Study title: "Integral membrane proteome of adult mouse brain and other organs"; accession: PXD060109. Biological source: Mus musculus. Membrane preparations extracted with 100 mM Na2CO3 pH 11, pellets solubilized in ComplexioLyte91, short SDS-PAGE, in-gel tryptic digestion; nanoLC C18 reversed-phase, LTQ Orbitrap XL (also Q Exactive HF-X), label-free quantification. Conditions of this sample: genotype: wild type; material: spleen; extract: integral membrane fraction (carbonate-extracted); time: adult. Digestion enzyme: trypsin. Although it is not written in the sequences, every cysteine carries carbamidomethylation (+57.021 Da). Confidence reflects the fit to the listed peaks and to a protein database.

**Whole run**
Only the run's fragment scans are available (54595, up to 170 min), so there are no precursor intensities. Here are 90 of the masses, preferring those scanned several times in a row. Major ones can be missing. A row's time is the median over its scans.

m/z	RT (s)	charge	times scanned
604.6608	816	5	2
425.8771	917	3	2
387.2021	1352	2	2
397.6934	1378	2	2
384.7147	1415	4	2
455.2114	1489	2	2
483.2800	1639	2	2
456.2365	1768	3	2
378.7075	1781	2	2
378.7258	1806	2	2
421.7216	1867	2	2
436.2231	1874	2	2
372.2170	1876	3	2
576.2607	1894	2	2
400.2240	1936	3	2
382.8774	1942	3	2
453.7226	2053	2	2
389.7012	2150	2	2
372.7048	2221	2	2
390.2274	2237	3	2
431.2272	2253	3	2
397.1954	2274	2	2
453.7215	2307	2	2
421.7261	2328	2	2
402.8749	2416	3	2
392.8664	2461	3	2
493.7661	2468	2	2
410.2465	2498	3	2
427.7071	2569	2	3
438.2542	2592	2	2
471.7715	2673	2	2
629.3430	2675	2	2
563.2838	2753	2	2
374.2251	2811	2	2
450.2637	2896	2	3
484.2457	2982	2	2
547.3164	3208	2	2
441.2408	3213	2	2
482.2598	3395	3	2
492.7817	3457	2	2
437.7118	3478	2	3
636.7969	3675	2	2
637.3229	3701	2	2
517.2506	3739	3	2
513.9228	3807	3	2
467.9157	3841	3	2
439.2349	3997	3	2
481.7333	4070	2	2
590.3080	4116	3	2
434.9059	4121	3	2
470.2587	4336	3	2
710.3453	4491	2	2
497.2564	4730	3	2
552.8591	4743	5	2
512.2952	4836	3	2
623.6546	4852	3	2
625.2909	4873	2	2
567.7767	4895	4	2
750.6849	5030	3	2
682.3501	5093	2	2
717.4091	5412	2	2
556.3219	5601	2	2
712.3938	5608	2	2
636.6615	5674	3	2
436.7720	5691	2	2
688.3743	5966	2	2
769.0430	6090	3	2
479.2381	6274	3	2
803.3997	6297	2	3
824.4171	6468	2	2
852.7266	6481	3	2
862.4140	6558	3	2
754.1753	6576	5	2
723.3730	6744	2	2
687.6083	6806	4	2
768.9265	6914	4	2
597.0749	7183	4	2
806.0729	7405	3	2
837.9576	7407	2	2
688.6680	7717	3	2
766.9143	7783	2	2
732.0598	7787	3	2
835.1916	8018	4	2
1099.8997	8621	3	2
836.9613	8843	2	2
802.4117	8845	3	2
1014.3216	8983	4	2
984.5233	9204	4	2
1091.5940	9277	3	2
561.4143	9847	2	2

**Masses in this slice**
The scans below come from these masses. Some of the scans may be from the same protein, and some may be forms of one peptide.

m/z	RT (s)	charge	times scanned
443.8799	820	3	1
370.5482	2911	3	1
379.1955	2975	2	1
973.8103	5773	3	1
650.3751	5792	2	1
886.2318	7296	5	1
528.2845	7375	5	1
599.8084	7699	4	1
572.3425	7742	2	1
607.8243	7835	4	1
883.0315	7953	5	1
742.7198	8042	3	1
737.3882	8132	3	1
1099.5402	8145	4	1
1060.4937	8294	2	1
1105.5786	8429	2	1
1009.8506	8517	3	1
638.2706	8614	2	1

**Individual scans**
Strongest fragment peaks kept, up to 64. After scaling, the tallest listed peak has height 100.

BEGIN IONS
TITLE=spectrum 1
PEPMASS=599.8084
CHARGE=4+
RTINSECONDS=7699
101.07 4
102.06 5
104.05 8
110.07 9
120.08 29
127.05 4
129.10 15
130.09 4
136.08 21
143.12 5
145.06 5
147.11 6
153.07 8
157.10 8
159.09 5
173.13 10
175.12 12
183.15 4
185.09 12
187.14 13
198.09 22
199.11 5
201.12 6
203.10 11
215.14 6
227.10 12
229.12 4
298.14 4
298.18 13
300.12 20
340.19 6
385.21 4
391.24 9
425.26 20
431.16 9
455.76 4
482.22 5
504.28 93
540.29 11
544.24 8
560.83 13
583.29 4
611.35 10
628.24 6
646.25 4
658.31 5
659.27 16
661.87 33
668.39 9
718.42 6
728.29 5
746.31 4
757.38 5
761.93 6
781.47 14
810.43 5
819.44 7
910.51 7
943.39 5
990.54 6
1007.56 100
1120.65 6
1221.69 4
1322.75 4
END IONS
Peptide call: GSAPSDMLDSLTTIPELKDHLR
ID confidence: 99%
Other candidates: none
Assignments: imm. E = 102.06; imm. M = 104.05; imm. H = 110.07; b(2)-H2O = 127.05; b(2) = 145.06; PS-CO internal = 157.10; SL-CO internal = 173.13; y(1) = 175.12; PS internal = 185.09; LT-CO internal = 187.14; b(3)-H2O = 198.09; PE-CO internal = 199.11; SL internal = 201.12; TT internal = 203.10; LT internal = 215.14; PE internal = 227.10; LD internal = 229.12; PSD internal = 300.12; IPE internal = 340.19; y(6) 2+ = 391.24; y(3) = 425.26; PSDM internal = 431.16; y(7) 2+ = 455.76; y(8) 2+ = 504.28; y(4) = 540.29; PSDML internal = 544.24; y(9) 2+ = 560.83; y(10) 2+ = 611.35; b(7)-H2O = 628.24; b(7) = 646.25; PSDMLD internal = 659.27; y(11) 2+ = 661.87; y(5) = 668.39; y(12) 2+ = 718.42; y(13) 2+ = 761.93; y(6) = 781.47; y(14)-H2O 2+ = 810.43; y(14) 2+ = 819.44; y(7) = 910.51; b(10)-H2O = 943.39; y(8)-NH3 = 990.54; y(8) = 1007.56; y(9) = 1120.65; y(10) = 1221.69; y(11) = 1322.75

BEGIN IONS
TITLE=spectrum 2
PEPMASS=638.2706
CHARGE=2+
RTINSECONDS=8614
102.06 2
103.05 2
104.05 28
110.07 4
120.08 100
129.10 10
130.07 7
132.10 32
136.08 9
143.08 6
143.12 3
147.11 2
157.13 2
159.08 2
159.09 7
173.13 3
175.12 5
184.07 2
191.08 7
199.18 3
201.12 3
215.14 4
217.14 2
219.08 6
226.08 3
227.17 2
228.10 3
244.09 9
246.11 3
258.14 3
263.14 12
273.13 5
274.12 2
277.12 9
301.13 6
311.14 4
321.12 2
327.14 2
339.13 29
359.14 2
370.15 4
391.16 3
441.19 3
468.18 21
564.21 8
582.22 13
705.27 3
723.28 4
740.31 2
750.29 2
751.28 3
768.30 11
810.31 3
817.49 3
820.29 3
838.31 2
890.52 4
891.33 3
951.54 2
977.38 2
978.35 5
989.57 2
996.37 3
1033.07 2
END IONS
Peptide call: (+27.99)-YFENWSASMI
ID confidence: 85%
Other candidates: none
Assignments: imm. E = 102.06; imm. M = 104.05; imm. F = 120.08; y(1) = 132.10; imm. Y = 136.08; SA internal = 159.08; imm. W = 159.09; SM-CO internal = 191.08; SM internal = 219.08; EN-H2O internal = 226.08; SAS-H2O internal = 228.10; EN internal = 244.09; SAS internal = 246.11; y(2) = 263.14; NW-CO internal = 273.13; WS internal = 274.12; FE internal = 277.12; NW internal = 301.13; a(2) = 311.14; b(2)-H2O = 321.12; b(2) = 339.13; FEN internal = 391.16; b(3) = 468.18; b(4)-H2O = 564.21; b(4) = 582.22; b(5)-H2O = 750.29; b(5)-NH3 = 751.28; b(5) = 768.30; b(6)-NH3 = 838.31; b(8)-NH3 = 996.37

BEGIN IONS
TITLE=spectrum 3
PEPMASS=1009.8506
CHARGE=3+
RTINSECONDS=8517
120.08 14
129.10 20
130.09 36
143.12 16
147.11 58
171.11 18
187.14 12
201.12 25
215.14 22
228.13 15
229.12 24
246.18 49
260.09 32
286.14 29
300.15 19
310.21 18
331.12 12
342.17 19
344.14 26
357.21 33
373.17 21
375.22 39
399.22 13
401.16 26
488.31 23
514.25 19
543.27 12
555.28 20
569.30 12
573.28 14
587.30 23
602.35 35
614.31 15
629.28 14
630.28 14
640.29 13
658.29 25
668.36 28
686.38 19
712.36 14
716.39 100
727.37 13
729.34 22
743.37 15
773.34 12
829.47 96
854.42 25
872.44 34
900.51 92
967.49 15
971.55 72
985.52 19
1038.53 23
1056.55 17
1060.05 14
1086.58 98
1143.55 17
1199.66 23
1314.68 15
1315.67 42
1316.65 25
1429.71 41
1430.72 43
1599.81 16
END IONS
Peptide call: LTLSGDVGELASGDLGLDDLDAALNNLEVK
ID confidence: 99%
Other candidates: none
Assignments: y(1)-H2O = 129.10; y(1)-NH3 = 130.09; LG-CO internal = 143.12; y(1) = 147.11; LG internal = 171.11; a(2) = 187.14; LS internal = 201.12; b(2) = 215.14; LN internal = 228.13; DL internal = 229.12; y(2) = 246.18; SGD internal = 260.09; VGE internal = 286.14; GEL internal = 300.15; b(3)-H2O = 310.21; ASGD internal = 331.12; LDD internal = 344.14; y(3)-H2O = 357.21; LSGD internal = 373.17; y(3) = 375.22; VGEL internal = 399.22; DVGE internal = 401.16; y(4) = 488.31; b(6)-H2O = 569.30; b(6) = 587.30; y(5) = 602.35; b(7)-H2O = 668.36; b(7) = 686.38; y(6) = 716.39; y(7) = 829.47; b(9)-H2O = 854.42; b(9) = 872.44; y(8) = 900.51; y(9) = 971.55; b(10) = 985.52; b(11)-H2O = 1038.53; b(11) = 1056.55; y(10) = 1086.58; y(11) = 1199.66; y(12) = 1314.68; y(13) = 1429.71; y(13) iso1 = 1430.72; y(15) = 1599.81

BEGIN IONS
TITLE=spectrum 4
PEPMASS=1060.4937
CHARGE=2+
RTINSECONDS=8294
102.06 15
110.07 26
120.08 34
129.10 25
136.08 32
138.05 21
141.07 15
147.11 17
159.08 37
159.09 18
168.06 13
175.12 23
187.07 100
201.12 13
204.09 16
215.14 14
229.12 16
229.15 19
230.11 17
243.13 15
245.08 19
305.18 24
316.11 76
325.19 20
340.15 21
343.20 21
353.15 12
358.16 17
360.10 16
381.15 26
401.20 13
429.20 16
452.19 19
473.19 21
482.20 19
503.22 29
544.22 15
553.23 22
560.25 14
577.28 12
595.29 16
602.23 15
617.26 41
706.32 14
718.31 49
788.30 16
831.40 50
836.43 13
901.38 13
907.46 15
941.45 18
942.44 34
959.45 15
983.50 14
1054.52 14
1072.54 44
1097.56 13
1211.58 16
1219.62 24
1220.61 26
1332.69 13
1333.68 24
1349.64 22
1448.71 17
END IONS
Peptide call: GEELDEDLFLQLTGGHEAF
ID confidence: 99%
Other candidates: none
Assignments: imm. E = 102.06; imm. H = 110.07; imm. F = 120.08; a(2) = 159.08; b(2) = 187.07; LD-CO internal = 201.12; LT internal = 215.14; LD internal = 229.12; EL internal = 243.13; DE internal = 245.08; b(3) = 316.11; QLT-H2O internal = 325.19; ELD-H2O internal = 340.15; QLT internal = 343.20; TGGH internal = 353.15; ELD internal = 358.16; DED internal = 360.10; GGHE internal = 381.15; a(4) = 401.20; b(4) = 429.20; LDED internal = 473.19; y(4) = 503.22; b(5) = 544.22; y(5) = 560.25; y(6) = 617.26; y(7) = 718.31; b(7) = 788.30; y(8) = 831.40; b(8) = 901.38; y(9)-H2O = 941.45; b(17) 2+ = 942.44; y(9) = 959.45; y(10)-H2O = 1054.52; y(10) = 1072.54; y(11) = 1219.62; y(11) iso1 = 1220.61; y(12) = 1332.69

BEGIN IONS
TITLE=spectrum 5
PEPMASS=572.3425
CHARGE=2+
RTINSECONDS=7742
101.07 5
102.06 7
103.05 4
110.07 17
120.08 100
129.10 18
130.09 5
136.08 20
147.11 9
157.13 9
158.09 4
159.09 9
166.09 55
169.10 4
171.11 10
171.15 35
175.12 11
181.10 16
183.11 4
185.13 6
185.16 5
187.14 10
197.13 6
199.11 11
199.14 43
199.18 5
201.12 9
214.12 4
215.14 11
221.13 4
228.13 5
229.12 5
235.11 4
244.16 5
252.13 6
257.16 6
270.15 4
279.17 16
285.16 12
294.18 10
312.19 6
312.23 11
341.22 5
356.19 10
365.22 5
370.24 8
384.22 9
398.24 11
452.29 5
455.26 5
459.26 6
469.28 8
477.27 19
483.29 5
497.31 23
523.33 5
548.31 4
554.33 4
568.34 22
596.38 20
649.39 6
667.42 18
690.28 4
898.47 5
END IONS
Peptide call: VVLAGGVAPTLF
ID confidence: 99%
Other candidates: none
Assignments: imm. F = 120.08; LA-CO internal = 157.13; y(1) = 166.09; AP internal = 169.10; VA internal = 171.11; a(2) = 171.15; PT-H2O internal = 181.10; LA internal = 185.13; TL-CO internal = 187.14; TL-H2O internal = 197.13; PT internal = 199.11; b(2) = 199.14; GGV internal = 214.12; TL internal = 215.14; GVA internal = 228.13; APT-H2O internal = 252.13; APT internal = 270.15; y(2) = 279.17; AGGV internal = 285.16; PTL-H2O internal = 294.18; PTL internal = 312.19; b(3) = 312.23; VLAG internal = 341.22; y(4)-H2O = 459.26; y(4) = 477.27; b(6) = 497.31; y(5) = 548.31; b(7) = 596.38; b(8) = 667.42

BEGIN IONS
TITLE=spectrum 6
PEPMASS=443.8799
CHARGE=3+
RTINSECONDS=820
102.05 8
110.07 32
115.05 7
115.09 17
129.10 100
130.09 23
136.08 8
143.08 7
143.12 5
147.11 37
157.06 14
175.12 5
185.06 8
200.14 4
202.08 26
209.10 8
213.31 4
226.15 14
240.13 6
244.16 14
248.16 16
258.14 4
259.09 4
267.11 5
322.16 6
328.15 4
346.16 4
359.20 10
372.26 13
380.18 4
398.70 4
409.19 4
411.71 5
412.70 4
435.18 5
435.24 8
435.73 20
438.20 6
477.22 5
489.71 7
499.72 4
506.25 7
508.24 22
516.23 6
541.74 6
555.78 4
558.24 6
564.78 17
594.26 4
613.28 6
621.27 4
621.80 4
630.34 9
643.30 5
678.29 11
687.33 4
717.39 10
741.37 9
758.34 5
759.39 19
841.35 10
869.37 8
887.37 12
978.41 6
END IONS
Peptide call: SNLKEDHEETK
ID confidence: 99%
Other candidates: none
Assignments: imm. E = 102.05; imm. H = 110.07; y(1)-H2O = 129.10; y(1)-NH3 = 130.09; y(1) = 147.11; b(2)-NH3 = 185.06; b(2) = 202.08; KE-H2O internal = 240.13; y(2) = 248.16; KE internal = 258.14; EE internal = 259.09; HE internal = 267.11; y(5) 2+ = 322.16; y(3)-H2O = 359.20; b(7) 2+ = 412.70; y(7)-H2O 2+ = 435.18; parent-NH3 3+ = 438.20; b(8) 2+ = 477.22; y(8)-NH3 2+ = 499.72; y(4) = 506.25; y(8) 2+ = 508.24; b(9) 2+ = 541.74; y(9)-H2O 2+ = 555.78; y(9) 2+ = 564.78; y(10)-NH3 2+ = 613.28; y(10) 2+ = 621.80; y(5) = 643.30; b(6) = 687.33; y(6) = 758.34; y(7)-H2O = 869.37; y(7) = 887.37

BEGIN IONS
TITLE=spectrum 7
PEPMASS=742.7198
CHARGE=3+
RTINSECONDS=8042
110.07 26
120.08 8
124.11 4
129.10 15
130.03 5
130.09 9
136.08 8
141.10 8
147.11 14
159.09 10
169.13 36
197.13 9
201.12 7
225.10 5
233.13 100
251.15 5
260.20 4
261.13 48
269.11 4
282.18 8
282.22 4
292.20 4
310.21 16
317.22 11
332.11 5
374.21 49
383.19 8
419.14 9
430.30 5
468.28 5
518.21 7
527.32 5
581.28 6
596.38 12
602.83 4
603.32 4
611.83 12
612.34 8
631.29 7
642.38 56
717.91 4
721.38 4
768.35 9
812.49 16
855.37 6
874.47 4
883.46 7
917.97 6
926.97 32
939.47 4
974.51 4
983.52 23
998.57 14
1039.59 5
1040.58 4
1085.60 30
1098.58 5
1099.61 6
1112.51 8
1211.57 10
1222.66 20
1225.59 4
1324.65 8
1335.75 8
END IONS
Peptide call: M(+15.99)LISSEDVLHSWAVPS(+27.99)LGLK
ID confidence: 90%
Other candidates: none
Assignments: imm. H = 110.07; y(1)-H2O = 129.10; y(1)-NH3 = 130.09; y(1) = 147.11; imm. W = 159.09; b(2)-CH4SO = 197.13; IS internal = 201.12; HS internal = 225.10; a(2) = 233.13; LH internal = 251.15; y(2) = 260.20; b(2) = 261.13; b(3)-CH4SO = 310.21; y(3) = 317.22; SED internal = 332.11; b(3) = 374.21; AVPS(+27.99) internal = 383.19; SSED internal = 419.14; y(4) = 430.30; y(5)-H2O = 527.32; y(11)-H2O 2+ = 602.83; y(11)-NH3 2+ = 603.32; y(11) 2+ = 611.83; y(6) = 642.38; y(13) 2+ = 717.91; y(8) = 812.49; y(16) 2+ = 883.46; y(17)-H2O 2+ = 917.97; y(17) 2+ = 926.97; y(18)-H2O 2+ = 974.51; y(18) 2+ = 983.52; y(9) = 998.57; y(10) = 1085.60; y(11) = 1222.66; y(12) = 1335.75

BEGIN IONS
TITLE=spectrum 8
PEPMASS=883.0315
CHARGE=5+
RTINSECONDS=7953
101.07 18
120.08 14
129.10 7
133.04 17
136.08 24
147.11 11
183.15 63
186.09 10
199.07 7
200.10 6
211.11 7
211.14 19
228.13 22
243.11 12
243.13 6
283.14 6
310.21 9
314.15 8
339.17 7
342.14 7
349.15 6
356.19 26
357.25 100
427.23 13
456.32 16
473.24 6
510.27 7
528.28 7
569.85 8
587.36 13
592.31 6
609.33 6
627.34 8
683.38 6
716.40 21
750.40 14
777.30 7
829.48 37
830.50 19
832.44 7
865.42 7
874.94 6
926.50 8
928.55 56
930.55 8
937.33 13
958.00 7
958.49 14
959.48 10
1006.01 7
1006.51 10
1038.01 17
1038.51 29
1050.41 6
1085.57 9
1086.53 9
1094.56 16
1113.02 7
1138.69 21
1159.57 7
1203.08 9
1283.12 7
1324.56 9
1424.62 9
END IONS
Peptide call: LNQATVTSNRPGLFYGQCSEICGSNHSFM(+15.99)PIVLEMVPLK
ID confidence: 90%
Other candidates: none
Assignments: imm. Q = 101.07; imm. F = 120.08; y(1)-H2O = 129.10; imm. C(cam) = 133.04; imm. Y = 136.08; y(1) = 147.11; PI-CO internal = 183.15; GQ internal = 186.09; QA internal = 200.10; b(2)-NH3 = 211.11; PI internal = 211.14; b(2) = 228.13; NQ internal = 243.11; EI internal = 243.13; PIV internal = 310.21; NQA internal = 314.15; b(3)-NH3 = 339.17; YGQ internal = 349.15; b(3) = 356.19; y(3) = 357.25; b(4) = 427.23; y(4) = 456.32; VLEM internal = 473.24; b(5)-H2O = 510.27; b(5) = 528.28; y(10) 2+ = 569.85; y(5) = 587.36; b(6)-H2O = 609.33; b(6) = 627.34; PIVLEM internal = 683.38; y(6) = 716.40; b(14) 2+ = 750.40; y(7) = 829.48; y(8) = 928.55; y(17) 2+ = 958.00; y(17) 2+ iso1 = 958.49; y(18)-CH4SO 2+ = 1006.01; y(18)-CH4SO 2+ iso1 = 1006.51; y(18) 2+ = 1038.01; y(18) 2+ iso1 = 1038.51; b(10) = 1085.57; y(19) 2+ = 1094.56; y(10) = 1138.69

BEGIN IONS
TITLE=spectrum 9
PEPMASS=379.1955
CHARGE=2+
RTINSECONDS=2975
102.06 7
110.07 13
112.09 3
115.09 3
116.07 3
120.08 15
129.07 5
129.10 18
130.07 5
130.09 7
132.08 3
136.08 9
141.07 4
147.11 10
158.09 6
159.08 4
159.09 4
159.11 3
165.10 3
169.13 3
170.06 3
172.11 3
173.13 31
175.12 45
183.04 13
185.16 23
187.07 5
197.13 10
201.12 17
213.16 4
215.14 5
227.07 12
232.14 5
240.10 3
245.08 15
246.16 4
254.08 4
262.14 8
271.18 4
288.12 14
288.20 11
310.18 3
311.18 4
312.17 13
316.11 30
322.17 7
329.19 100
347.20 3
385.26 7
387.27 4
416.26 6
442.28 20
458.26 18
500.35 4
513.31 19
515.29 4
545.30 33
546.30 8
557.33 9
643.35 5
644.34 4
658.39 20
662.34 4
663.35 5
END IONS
Peptide call: (+27.99)-TDAIPGR
ID confidence: 85%
Other candidates: none
Assignments: a(1) = 102.06; imm. R-NH3 = 112.09; y(1)-NH3 = 158.09; DA-CO internal = 159.08; y(1) = 175.12; DA internal = 187.07; b(2)-H2O = 227.07; y(2) = 232.14; b(2) = 245.08; a(3) = 288.12; y(3)-H2O = 311.18; y(3)-NH3 = 312.17; b(3) = 316.11; y(3) = 329.19; y(4) = 442.28; y(5) = 513.31

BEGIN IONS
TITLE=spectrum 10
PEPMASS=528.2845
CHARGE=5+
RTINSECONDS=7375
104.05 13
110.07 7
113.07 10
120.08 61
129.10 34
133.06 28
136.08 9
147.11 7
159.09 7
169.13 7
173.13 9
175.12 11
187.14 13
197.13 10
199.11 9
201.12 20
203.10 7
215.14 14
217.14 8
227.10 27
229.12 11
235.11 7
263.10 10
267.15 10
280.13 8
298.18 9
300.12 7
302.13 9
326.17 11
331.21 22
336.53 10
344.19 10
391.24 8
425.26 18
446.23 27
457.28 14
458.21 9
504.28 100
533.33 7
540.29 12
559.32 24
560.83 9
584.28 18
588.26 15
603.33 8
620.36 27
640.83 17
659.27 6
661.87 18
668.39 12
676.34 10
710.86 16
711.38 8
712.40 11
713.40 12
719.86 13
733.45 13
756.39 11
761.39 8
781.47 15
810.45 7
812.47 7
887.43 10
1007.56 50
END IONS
Relative to scan 1, the neutral mass is about 241.18 Da heavier. The peaks in common include scan 1's y(4), y(5), y(6), y(6) 2+, y(8), y(8) 2+, y(9) 2+ and y(11) 2+. Moved by the same mass: that scan's b(7) to 887.43 (b(9) here).
Peptide call: LKGSAPSDMLDSLTTIPELKDHLR
ID confidence: 90%
Other candidates: none
Assignments: imm. M = 104.05; imm. H = 110.07; y(1) = 175.12; PSD internal = 300.12; y(8) 3+ = 336.53; KGSA internal = 344.19; y(6) 2+ = 391.24; y(3) = 425.26; b(5) = 457.28; y(8) 2+ = 504.28; y(4) = 540.29; y(9) 2+ = 560.83; PSDMLD internal = 659.27; y(11) 2+ = 661.87; y(5) = 668.39; b(8) = 756.39; y(6) = 781.47; y(14)-H2O 2+ = 810.45; b(9) = 887.43; y(8) = 1007.56

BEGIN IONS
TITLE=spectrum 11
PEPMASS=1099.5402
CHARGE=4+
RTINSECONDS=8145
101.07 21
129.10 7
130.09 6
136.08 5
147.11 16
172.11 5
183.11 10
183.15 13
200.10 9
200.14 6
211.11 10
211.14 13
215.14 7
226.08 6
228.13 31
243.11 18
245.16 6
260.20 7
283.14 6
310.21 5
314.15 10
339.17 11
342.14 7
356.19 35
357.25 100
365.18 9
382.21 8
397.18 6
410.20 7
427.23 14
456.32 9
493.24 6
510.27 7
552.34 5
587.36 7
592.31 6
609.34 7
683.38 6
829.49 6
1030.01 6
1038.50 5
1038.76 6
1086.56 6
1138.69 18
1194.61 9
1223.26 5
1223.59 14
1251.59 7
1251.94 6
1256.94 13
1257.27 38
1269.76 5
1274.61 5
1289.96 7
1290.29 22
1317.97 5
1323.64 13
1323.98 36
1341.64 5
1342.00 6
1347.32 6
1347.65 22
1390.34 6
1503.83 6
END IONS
Relative to scan 8, the neutral mass is about 15.99 Da lighter. The peaks in common include that scan's b(3), b(4), y(1), y(3), y(4), y(5), y(7) and y(10). Shifted by that mass, divided by the ion's charge: that scan's y(18) 2+ to 1030.01, y(19) 2+ to 1086.56.
Peptide call: LNQATVTSNRPGLFYGQCSEICGSNHSFMPIVLEMVPLK
ID confidence: 90%
Other candidates: none
Assignments: imm. Q = 101.07; y(1)-H2O = 129.10; y(1)-NH3 = 130.09; imm. Y = 136.08; y(1) = 147.11; QA-CO internal = 172.11; PI-CO internal = 183.15; QA internal = 200.10; a(2) = 200.14; b(2)-NH3 = 211.11; PI internal = 211.14; b(2) = 228.13; NQ internal = 243.11; y(2) = 260.20; PIV internal = 310.21; NQA internal = 314.15; b(3)-NH3 = 339.17; b(3) = 356.19; y(3) = 357.25; b(4)-NH3 = 410.20; b(4) = 427.23; y(4) = 456.32; b(5)-H2O = 510.27; PIVLE internal = 552.34; y(5) = 587.36; b(6)-H2O = 609.34; PIVLEM internal = 683.38; y(7) = 829.49; y(18) 2+ = 1030.01; y(19) 2+ = 1086.56; y(10) = 1138.69; y(32) 3+ = 1223.26; y(32) 3+ iso1 = 1223.59; y(33) 3+ = 1256.94; y(33) 3+ iso1 = 1257.27; y(22) 2+ = 1274.61; y(34) 3+ = 1289.96; y(34) 3+ iso1 = 1290.29; y(35) 3+ = 1323.64; y(35) 3+ iso1 = 1323.98; y(36) 3+ = 1347.32; y(36) 3+ iso1 = 1347.65; y(13) = 1503.83

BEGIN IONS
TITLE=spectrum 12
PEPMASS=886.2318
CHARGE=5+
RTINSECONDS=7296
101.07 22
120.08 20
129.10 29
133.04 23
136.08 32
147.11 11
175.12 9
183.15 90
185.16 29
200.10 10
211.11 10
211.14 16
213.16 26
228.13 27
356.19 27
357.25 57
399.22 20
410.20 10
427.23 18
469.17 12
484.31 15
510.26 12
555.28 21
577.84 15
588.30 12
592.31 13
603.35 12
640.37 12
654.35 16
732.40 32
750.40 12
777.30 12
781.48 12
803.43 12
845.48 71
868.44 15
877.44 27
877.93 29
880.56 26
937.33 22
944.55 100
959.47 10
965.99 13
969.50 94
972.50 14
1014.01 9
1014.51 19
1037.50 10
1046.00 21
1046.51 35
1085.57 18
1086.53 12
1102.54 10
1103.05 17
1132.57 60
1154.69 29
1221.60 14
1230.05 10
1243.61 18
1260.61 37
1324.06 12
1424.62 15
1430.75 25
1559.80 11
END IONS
Against scan 8, the neutral mass is about 16.00 Da heavier. Recurring here: that scan's b(2), b(3), b(4), b(10), b(14) 2+, y(1) and y(3). Moved by the same mass: scan 8's y(5) to 603.35, y(6) to 732.40, y(7) to 845.48, y(8) to 944.55, y(10) to 1154.69.
Peptide call: LNQATVTSNRPGLFYGQCSEICGSNHSFM(+15.99)PIVLEM(+15.99)VPLK
ID confidence: 90%
Other candidates: none
Assignments: imm. Q = 101.07; imm. F = 120.08; y(1)-H2O = 129.10; imm. C(cam) = 133.04; imm. Y = 136.08; y(1) = 147.11; b(2)-NH3 = 211.11; b(2) = 228.13; b(3) = 356.19; y(3) = 357.25; b(4)-NH3 = 410.20; b(4) = 427.23; b(5)-H2O = 510.26; y(10) 2+ = 577.84; y(5) = 603.35; y(6) = 732.40; b(14) 2+ = 750.40; y(7)-CH4SO = 781.48; y(7) = 845.48; y(8) = 944.55; y(17) 2+ = 965.99; y(18)-NH3 2+ = 1037.50; y(18) 2+ = 1046.00; y(18) 2+ iso1 = 1046.51; b(10) = 1085.57; y(19) 2+ = 1102.54; y(19) 2+ iso1 = 1103.05; y(10) = 1154.69; y(12)-H2O = 1430.75
Probably co-isolated: VLEGLQYPFAVTSYGK [z=2] - b(2) = 213.16; b(4) = 399.22; y(5) = 555.28; b(7) = 803.43; y(9) = 969.50; y(10) = 1132.57

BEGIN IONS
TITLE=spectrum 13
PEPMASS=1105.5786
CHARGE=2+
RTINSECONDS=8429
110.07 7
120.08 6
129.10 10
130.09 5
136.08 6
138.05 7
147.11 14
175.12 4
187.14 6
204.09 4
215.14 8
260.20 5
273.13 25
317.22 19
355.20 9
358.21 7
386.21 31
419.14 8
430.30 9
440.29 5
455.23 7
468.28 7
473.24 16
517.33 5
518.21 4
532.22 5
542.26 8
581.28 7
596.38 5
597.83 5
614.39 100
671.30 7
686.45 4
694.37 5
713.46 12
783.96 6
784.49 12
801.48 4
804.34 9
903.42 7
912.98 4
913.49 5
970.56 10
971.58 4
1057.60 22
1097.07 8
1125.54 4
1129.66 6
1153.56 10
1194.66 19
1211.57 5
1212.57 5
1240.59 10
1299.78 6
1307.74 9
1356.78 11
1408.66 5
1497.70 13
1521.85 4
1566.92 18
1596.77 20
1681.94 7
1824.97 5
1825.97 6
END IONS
Relative to scan 7, this peptide measures about 15.99 Da lighter. The peaks in common include that scan's y(1), y(2), y(3) and y(4).
Peptide call: (+27.99)-MLISSEDVLHSWAVPSLGLK
ID confidence: 85%
Other candidates: none
Assignments: imm. H = 110.07; y(1)-H2O = 129.10; y(1)-NH3 = 130.09; y(1) = 147.11; y(2) = 260.20; b(2) = 273.13; y(3) = 317.22; AVPS internal = 355.20; a(3) = 358.21; b(3) = 386.21; SSED internal = 419.14; y(4) = 430.30; b(4)-H2O = 455.23; PSLGL internal = 468.28; b(4) = 473.24; y(5) = 517.33; b(5)-H2O = 542.26; y(6)-H2O = 596.38; y(11) 2+ = 597.83; y(6) = 614.39; b(6)-H2O = 671.30; y(7) = 713.46; y(8) = 784.49; b(7) = 804.34; b(8) = 903.42; y(17) 2+ = 912.98; y(9) = 970.56; y(10) = 1057.60; parent-NH3 2+ = 1097.07; b(10) = 1153.56; y(11) = 1194.66; b(11) = 1240.59; y(12) = 1307.74; b(12)-H2O = 1408.66; b(13) = 1497.70; y(14) = 1521.85; b(14) = 1596.77

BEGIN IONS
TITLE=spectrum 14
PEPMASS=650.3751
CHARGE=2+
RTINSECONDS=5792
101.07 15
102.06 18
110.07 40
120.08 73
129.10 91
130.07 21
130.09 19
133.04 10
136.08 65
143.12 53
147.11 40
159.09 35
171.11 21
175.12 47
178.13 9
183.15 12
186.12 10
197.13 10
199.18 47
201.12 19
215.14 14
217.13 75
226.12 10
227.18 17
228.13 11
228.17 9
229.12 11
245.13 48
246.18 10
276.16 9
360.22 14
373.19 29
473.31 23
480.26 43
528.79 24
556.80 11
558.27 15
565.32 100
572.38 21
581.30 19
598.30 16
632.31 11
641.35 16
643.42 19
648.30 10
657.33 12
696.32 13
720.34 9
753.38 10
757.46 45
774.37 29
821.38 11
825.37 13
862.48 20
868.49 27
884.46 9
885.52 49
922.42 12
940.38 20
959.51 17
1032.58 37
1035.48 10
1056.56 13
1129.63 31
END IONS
Peptide call: AVPFQNAVLNVK
ID confidence: 99%
Other candidates: none
Assignments: imm. Q = 101.07; imm. F = 120.08; y(1)-H2O = 129.10; y(1)-NH3 = 130.09; a(2) = 143.12; y(1) = 147.11; b(2) = 171.11; y(2)-H2O = 228.17; y(2) = 246.18; y(3) = 360.22; PFQ internal = 373.19; y(4) = 473.31; y(10)-NH3 2+ = 556.80; PFQNA internal = 558.27; y(10) 2+ = 565.32; y(5) = 572.38; y(6) = 643.42; b(6) = 657.33; y(7) = 757.46; y(8)-NH3 = 868.49; y(8) = 885.52; y(9) = 1032.58; y(10) = 1129.63

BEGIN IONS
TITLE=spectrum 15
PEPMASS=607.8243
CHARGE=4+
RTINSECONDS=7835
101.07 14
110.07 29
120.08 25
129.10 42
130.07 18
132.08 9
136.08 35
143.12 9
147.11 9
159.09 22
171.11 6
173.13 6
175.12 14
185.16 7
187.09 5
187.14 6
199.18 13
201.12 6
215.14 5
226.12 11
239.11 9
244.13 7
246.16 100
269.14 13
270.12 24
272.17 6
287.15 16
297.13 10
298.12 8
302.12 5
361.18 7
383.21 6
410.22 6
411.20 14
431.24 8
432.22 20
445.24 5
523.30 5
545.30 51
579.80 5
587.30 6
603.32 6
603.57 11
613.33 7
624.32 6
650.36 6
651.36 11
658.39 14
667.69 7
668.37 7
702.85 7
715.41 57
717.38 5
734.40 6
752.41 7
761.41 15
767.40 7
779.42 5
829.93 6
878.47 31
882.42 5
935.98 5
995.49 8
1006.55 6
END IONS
Peptide call: QWLLQTHWTLDKYGILADAR
ID confidence: 99%
Other candidates: none
Assignments: a(1) = 101.07; imm. H = 110.07; imm. Y = 136.08; GI-CO internal = 143.12; imm. W = 159.09; GI internal = 171.11; y(1) = 175.12; TL-CO internal = 187.14; TL internal = 215.14; TH internal = 239.11; DK internal = 244.13; y(2) = 246.16; a(2) = 287.15; b(2)-H2O = 297.13; b(2)-NH3 = 298.12; y(3) = 361.18; b(3)-H2O = 410.22; b(3)-NH3 = 411.20; y(4) = 432.22; b(7)-H2O 2+ = 445.24; b(4)-H2O = 523.30; y(5) = 545.30; y(15) 3+ = 587.30; parent-H2O 4+ = 603.32; parent-NH3 4+ = 603.57; b(5)-H2O = 651.36; y(6) = 658.39; y(17) 3+ = 667.69; y(12) 2+ = 668.37; b(11)-H2O 2+ = 702.85; y(7) = 715.41; b(6)-H2O = 752.41; y(13) 2+ = 761.41; y(19) 3+ = 767.40; y(14) 2+ = 829.93; y(8) = 878.47; y(16)-NH3 2+ = 935.98; y(9) = 1006.55

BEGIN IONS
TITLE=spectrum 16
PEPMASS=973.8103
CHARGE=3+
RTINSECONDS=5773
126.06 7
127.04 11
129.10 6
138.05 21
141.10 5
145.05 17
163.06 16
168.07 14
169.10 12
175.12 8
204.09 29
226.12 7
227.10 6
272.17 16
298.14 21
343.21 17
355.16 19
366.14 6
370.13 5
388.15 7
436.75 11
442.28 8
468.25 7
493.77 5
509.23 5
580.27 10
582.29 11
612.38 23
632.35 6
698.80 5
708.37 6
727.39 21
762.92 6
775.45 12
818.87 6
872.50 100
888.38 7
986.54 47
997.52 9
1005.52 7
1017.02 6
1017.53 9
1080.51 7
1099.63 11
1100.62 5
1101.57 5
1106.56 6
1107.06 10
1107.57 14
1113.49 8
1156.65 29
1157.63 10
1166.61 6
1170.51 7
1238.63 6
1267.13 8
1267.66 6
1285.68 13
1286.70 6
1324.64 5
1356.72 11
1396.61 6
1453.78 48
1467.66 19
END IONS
Peptide call: AGGSNGGSGNKPQGPEAPAEGLNPYGLVAPR
ID confidence: 90%
Other candidates: none
Assignments: AP-CO internal = 141.10; AP internal = 169.10; y(1) = 175.12; PQ internal = 226.12; PE internal = 227.10; y(2) = 272.17; PEA internal = 298.14; y(3) = 343.21; GPEA internal = 355.16; b(5)-NH3 = 370.13; y(8) 2+ = 436.75; y(4) = 442.28; PAEGL internal = 468.25; y(9) 2+ = 493.77; PQGPE internal = 509.23; PQGPEA internal = 580.27; PAEGLN internal = 582.29; y(6) = 612.38; y(14) 2+ = 727.39; y(15) 2+ = 762.92; y(7) = 775.45; y(8) = 872.50; y(9) = 986.54; y(20) 2+ = 1017.02; y(20) 2+ iso1 = 1017.53; y(10) = 1099.63; y(11) = 1156.65; y(23) 2+ = 1166.61; y(25) 2+ = 1238.63; y(26) 2+ = 1267.13; y(12)-H2O = 1267.66; y(12) = 1285.68; b(29) 2+ = 1324.64; y(13) = 1356.72; y(14) = 1453.78

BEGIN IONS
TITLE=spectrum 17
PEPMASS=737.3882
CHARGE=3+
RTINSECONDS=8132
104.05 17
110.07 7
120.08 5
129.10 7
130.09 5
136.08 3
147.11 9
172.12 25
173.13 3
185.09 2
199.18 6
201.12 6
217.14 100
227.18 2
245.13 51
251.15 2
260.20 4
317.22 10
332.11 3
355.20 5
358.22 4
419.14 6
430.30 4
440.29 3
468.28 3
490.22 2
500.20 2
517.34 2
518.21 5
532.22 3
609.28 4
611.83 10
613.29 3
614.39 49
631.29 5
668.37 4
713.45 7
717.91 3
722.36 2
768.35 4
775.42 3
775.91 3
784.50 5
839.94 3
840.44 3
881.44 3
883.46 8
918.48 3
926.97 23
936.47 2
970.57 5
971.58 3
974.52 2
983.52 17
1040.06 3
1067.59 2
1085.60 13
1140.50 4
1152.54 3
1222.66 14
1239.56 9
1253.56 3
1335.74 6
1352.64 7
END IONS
Same neutral mass as scan 13, in a different charge state, but 5 min earlier. A modification may sit on another residue here, which would move the fragments between the two sites. Shared peaks include scan 13's y(2), y(3), y(4), y(5), y(6), y(7), y(8) and y(9).
Peptide call: MLISSEDVLHS(+27.99)WAVPSLGLK
ID confidence: 90%
Other candidates: none
Assignments: imm. M = 104.05; imm. H = 110.07; y(1)-H2O = 129.10; y(1)-NH3 = 130.09; y(1) = 147.11; PS internal = 185.09; LI-CO internal = 199.18; IS internal = 201.12; a(2) = 217.14; LI internal = 227.18; b(2) = 245.13; LH internal = 251.15; y(2) = 260.20; y(3) = 317.22; SED internal = 332.11; AVPS internal = 355.20; b(3) = 358.22; SSED internal = 419.14; y(4) = 430.30; PSLGL internal = 468.28; y(5) = 517.34; y(11) 2+ = 611.83; y(6) = 614.39; y(12) 2+ = 668.37; y(7) = 713.45; y(13) 2+ = 717.91; y(14) 2+ = 775.42; y(8) = 784.50; y(15) 2+ = 839.94; y(15) 2+ iso1 = 840.44; y(16) 2+ = 883.46; y(17) 2+ = 926.97; y(9) = 970.57; y(18)-H2O 2+ = 974.52; y(18) 2+ = 983.52; y(19) 2+ = 1040.06; y(10)-H2O = 1067.59; y(10) = 1085.60; y(11) = 1222.66; y(12) = 1335.74

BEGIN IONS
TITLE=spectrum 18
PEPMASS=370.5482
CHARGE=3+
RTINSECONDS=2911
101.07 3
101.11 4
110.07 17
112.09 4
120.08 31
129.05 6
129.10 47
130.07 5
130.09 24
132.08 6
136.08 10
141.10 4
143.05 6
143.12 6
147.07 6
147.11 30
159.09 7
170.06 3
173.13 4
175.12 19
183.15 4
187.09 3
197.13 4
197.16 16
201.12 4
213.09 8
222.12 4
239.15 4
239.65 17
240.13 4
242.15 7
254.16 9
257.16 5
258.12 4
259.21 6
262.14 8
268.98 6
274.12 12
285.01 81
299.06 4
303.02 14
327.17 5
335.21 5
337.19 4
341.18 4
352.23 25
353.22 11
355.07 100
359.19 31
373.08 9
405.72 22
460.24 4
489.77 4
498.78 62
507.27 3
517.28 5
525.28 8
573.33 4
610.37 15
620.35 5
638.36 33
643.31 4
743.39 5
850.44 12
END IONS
Peptide call: LPRPSSLPDK
ID confidence: 99%
Other candidates: none
Assignments: imm. K = 101.11; imm. R-NH3 = 112.09; y(1)-H2O = 129.10; y(1)-NH3 = 130.09; y(1) = 147.11; b(3)-H2O 2+ = 175.12; a(2) = 183.15; y(2) = 262.14; y(3)-H2O = 341.18; y(3) = 359.19; y(9)-H2O 2+ = 489.77; y(9) 2+ = 498.78; PRPSS internal = 525.28; a(6) = 610.37; b(6)-H2O = 620.35; b(6) = 638.36; y(7) = 743.39

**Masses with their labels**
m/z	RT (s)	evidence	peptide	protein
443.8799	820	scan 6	SNLKEDHEETK	Slc20a1
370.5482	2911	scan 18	LPRPSSLPDK	Fermt3
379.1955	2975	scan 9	(+27.99)-TDAIPGR	Mtco2
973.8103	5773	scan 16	AGGSNGGSGNKPQGPEAPAEGLNPYGLVAPR	Fermt3
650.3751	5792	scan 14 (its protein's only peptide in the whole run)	AVPFQNAVLNVK	Arl15 (rests on one peptide)
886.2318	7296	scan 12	LNQATVTSNRPGLFYGQCSEICGSNHSFM(+15.99)PIVLEM(+15.99)VPLK	Mtco2
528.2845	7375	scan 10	LKGSAPSDMLDSLTTIPELKDHLR	Fermt3
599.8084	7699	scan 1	GSAPSDMLDSLTTIPELKDHLR	Fermt3
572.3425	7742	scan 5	VVLAGGVAPTLF	Fermt3
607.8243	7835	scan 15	QWLLQTHWTLDKYGILADAR	Fermt3
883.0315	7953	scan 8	LNQATVTSNRPGLFYGQCSEICGSNHSFM(+15.99)PIVLEMVPLK	Mtco2
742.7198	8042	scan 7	M(+15.99)LISSEDVLHSWAVPS(+27.99)LGLK	Mtco2
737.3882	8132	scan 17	MLISSEDVLHS(+27.99)WAVPSLGLK	Mtco2
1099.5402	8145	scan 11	LNQATVTSNRPGLFYGQCSEICGSNHSFMPIVLEMVPLK	Mtco2
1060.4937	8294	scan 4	GEELDEDLFLQLTGGHEAF	Fermt3
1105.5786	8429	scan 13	(+27.99)-MLISSEDVLHSWAVPSLGLK	Mtco2
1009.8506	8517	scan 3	LTLSGDVGELASGDLGLDDLDAALNNLEVK	Fermt3
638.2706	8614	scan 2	(+27.99)-YFENWSASMI	Mtco2

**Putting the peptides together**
- Scans 1, 3, 4, 5, 10, 15, 16 and 18: 8 peptides of Fermitin family homolog 3 (Fermt3, Q8K1B8). These scans cover residues 71-90, 167-178, 213-222, 304-357, 478-508 and 647-665 of its 665 residues.
- Scans 2, 7, 8, 9, 11, 12, 13 and 17: 4 peptides of Cytochrome c oxidase subunit 2 (Mtco2, P00405). These scans cover residues 152-227 of its 227 residues.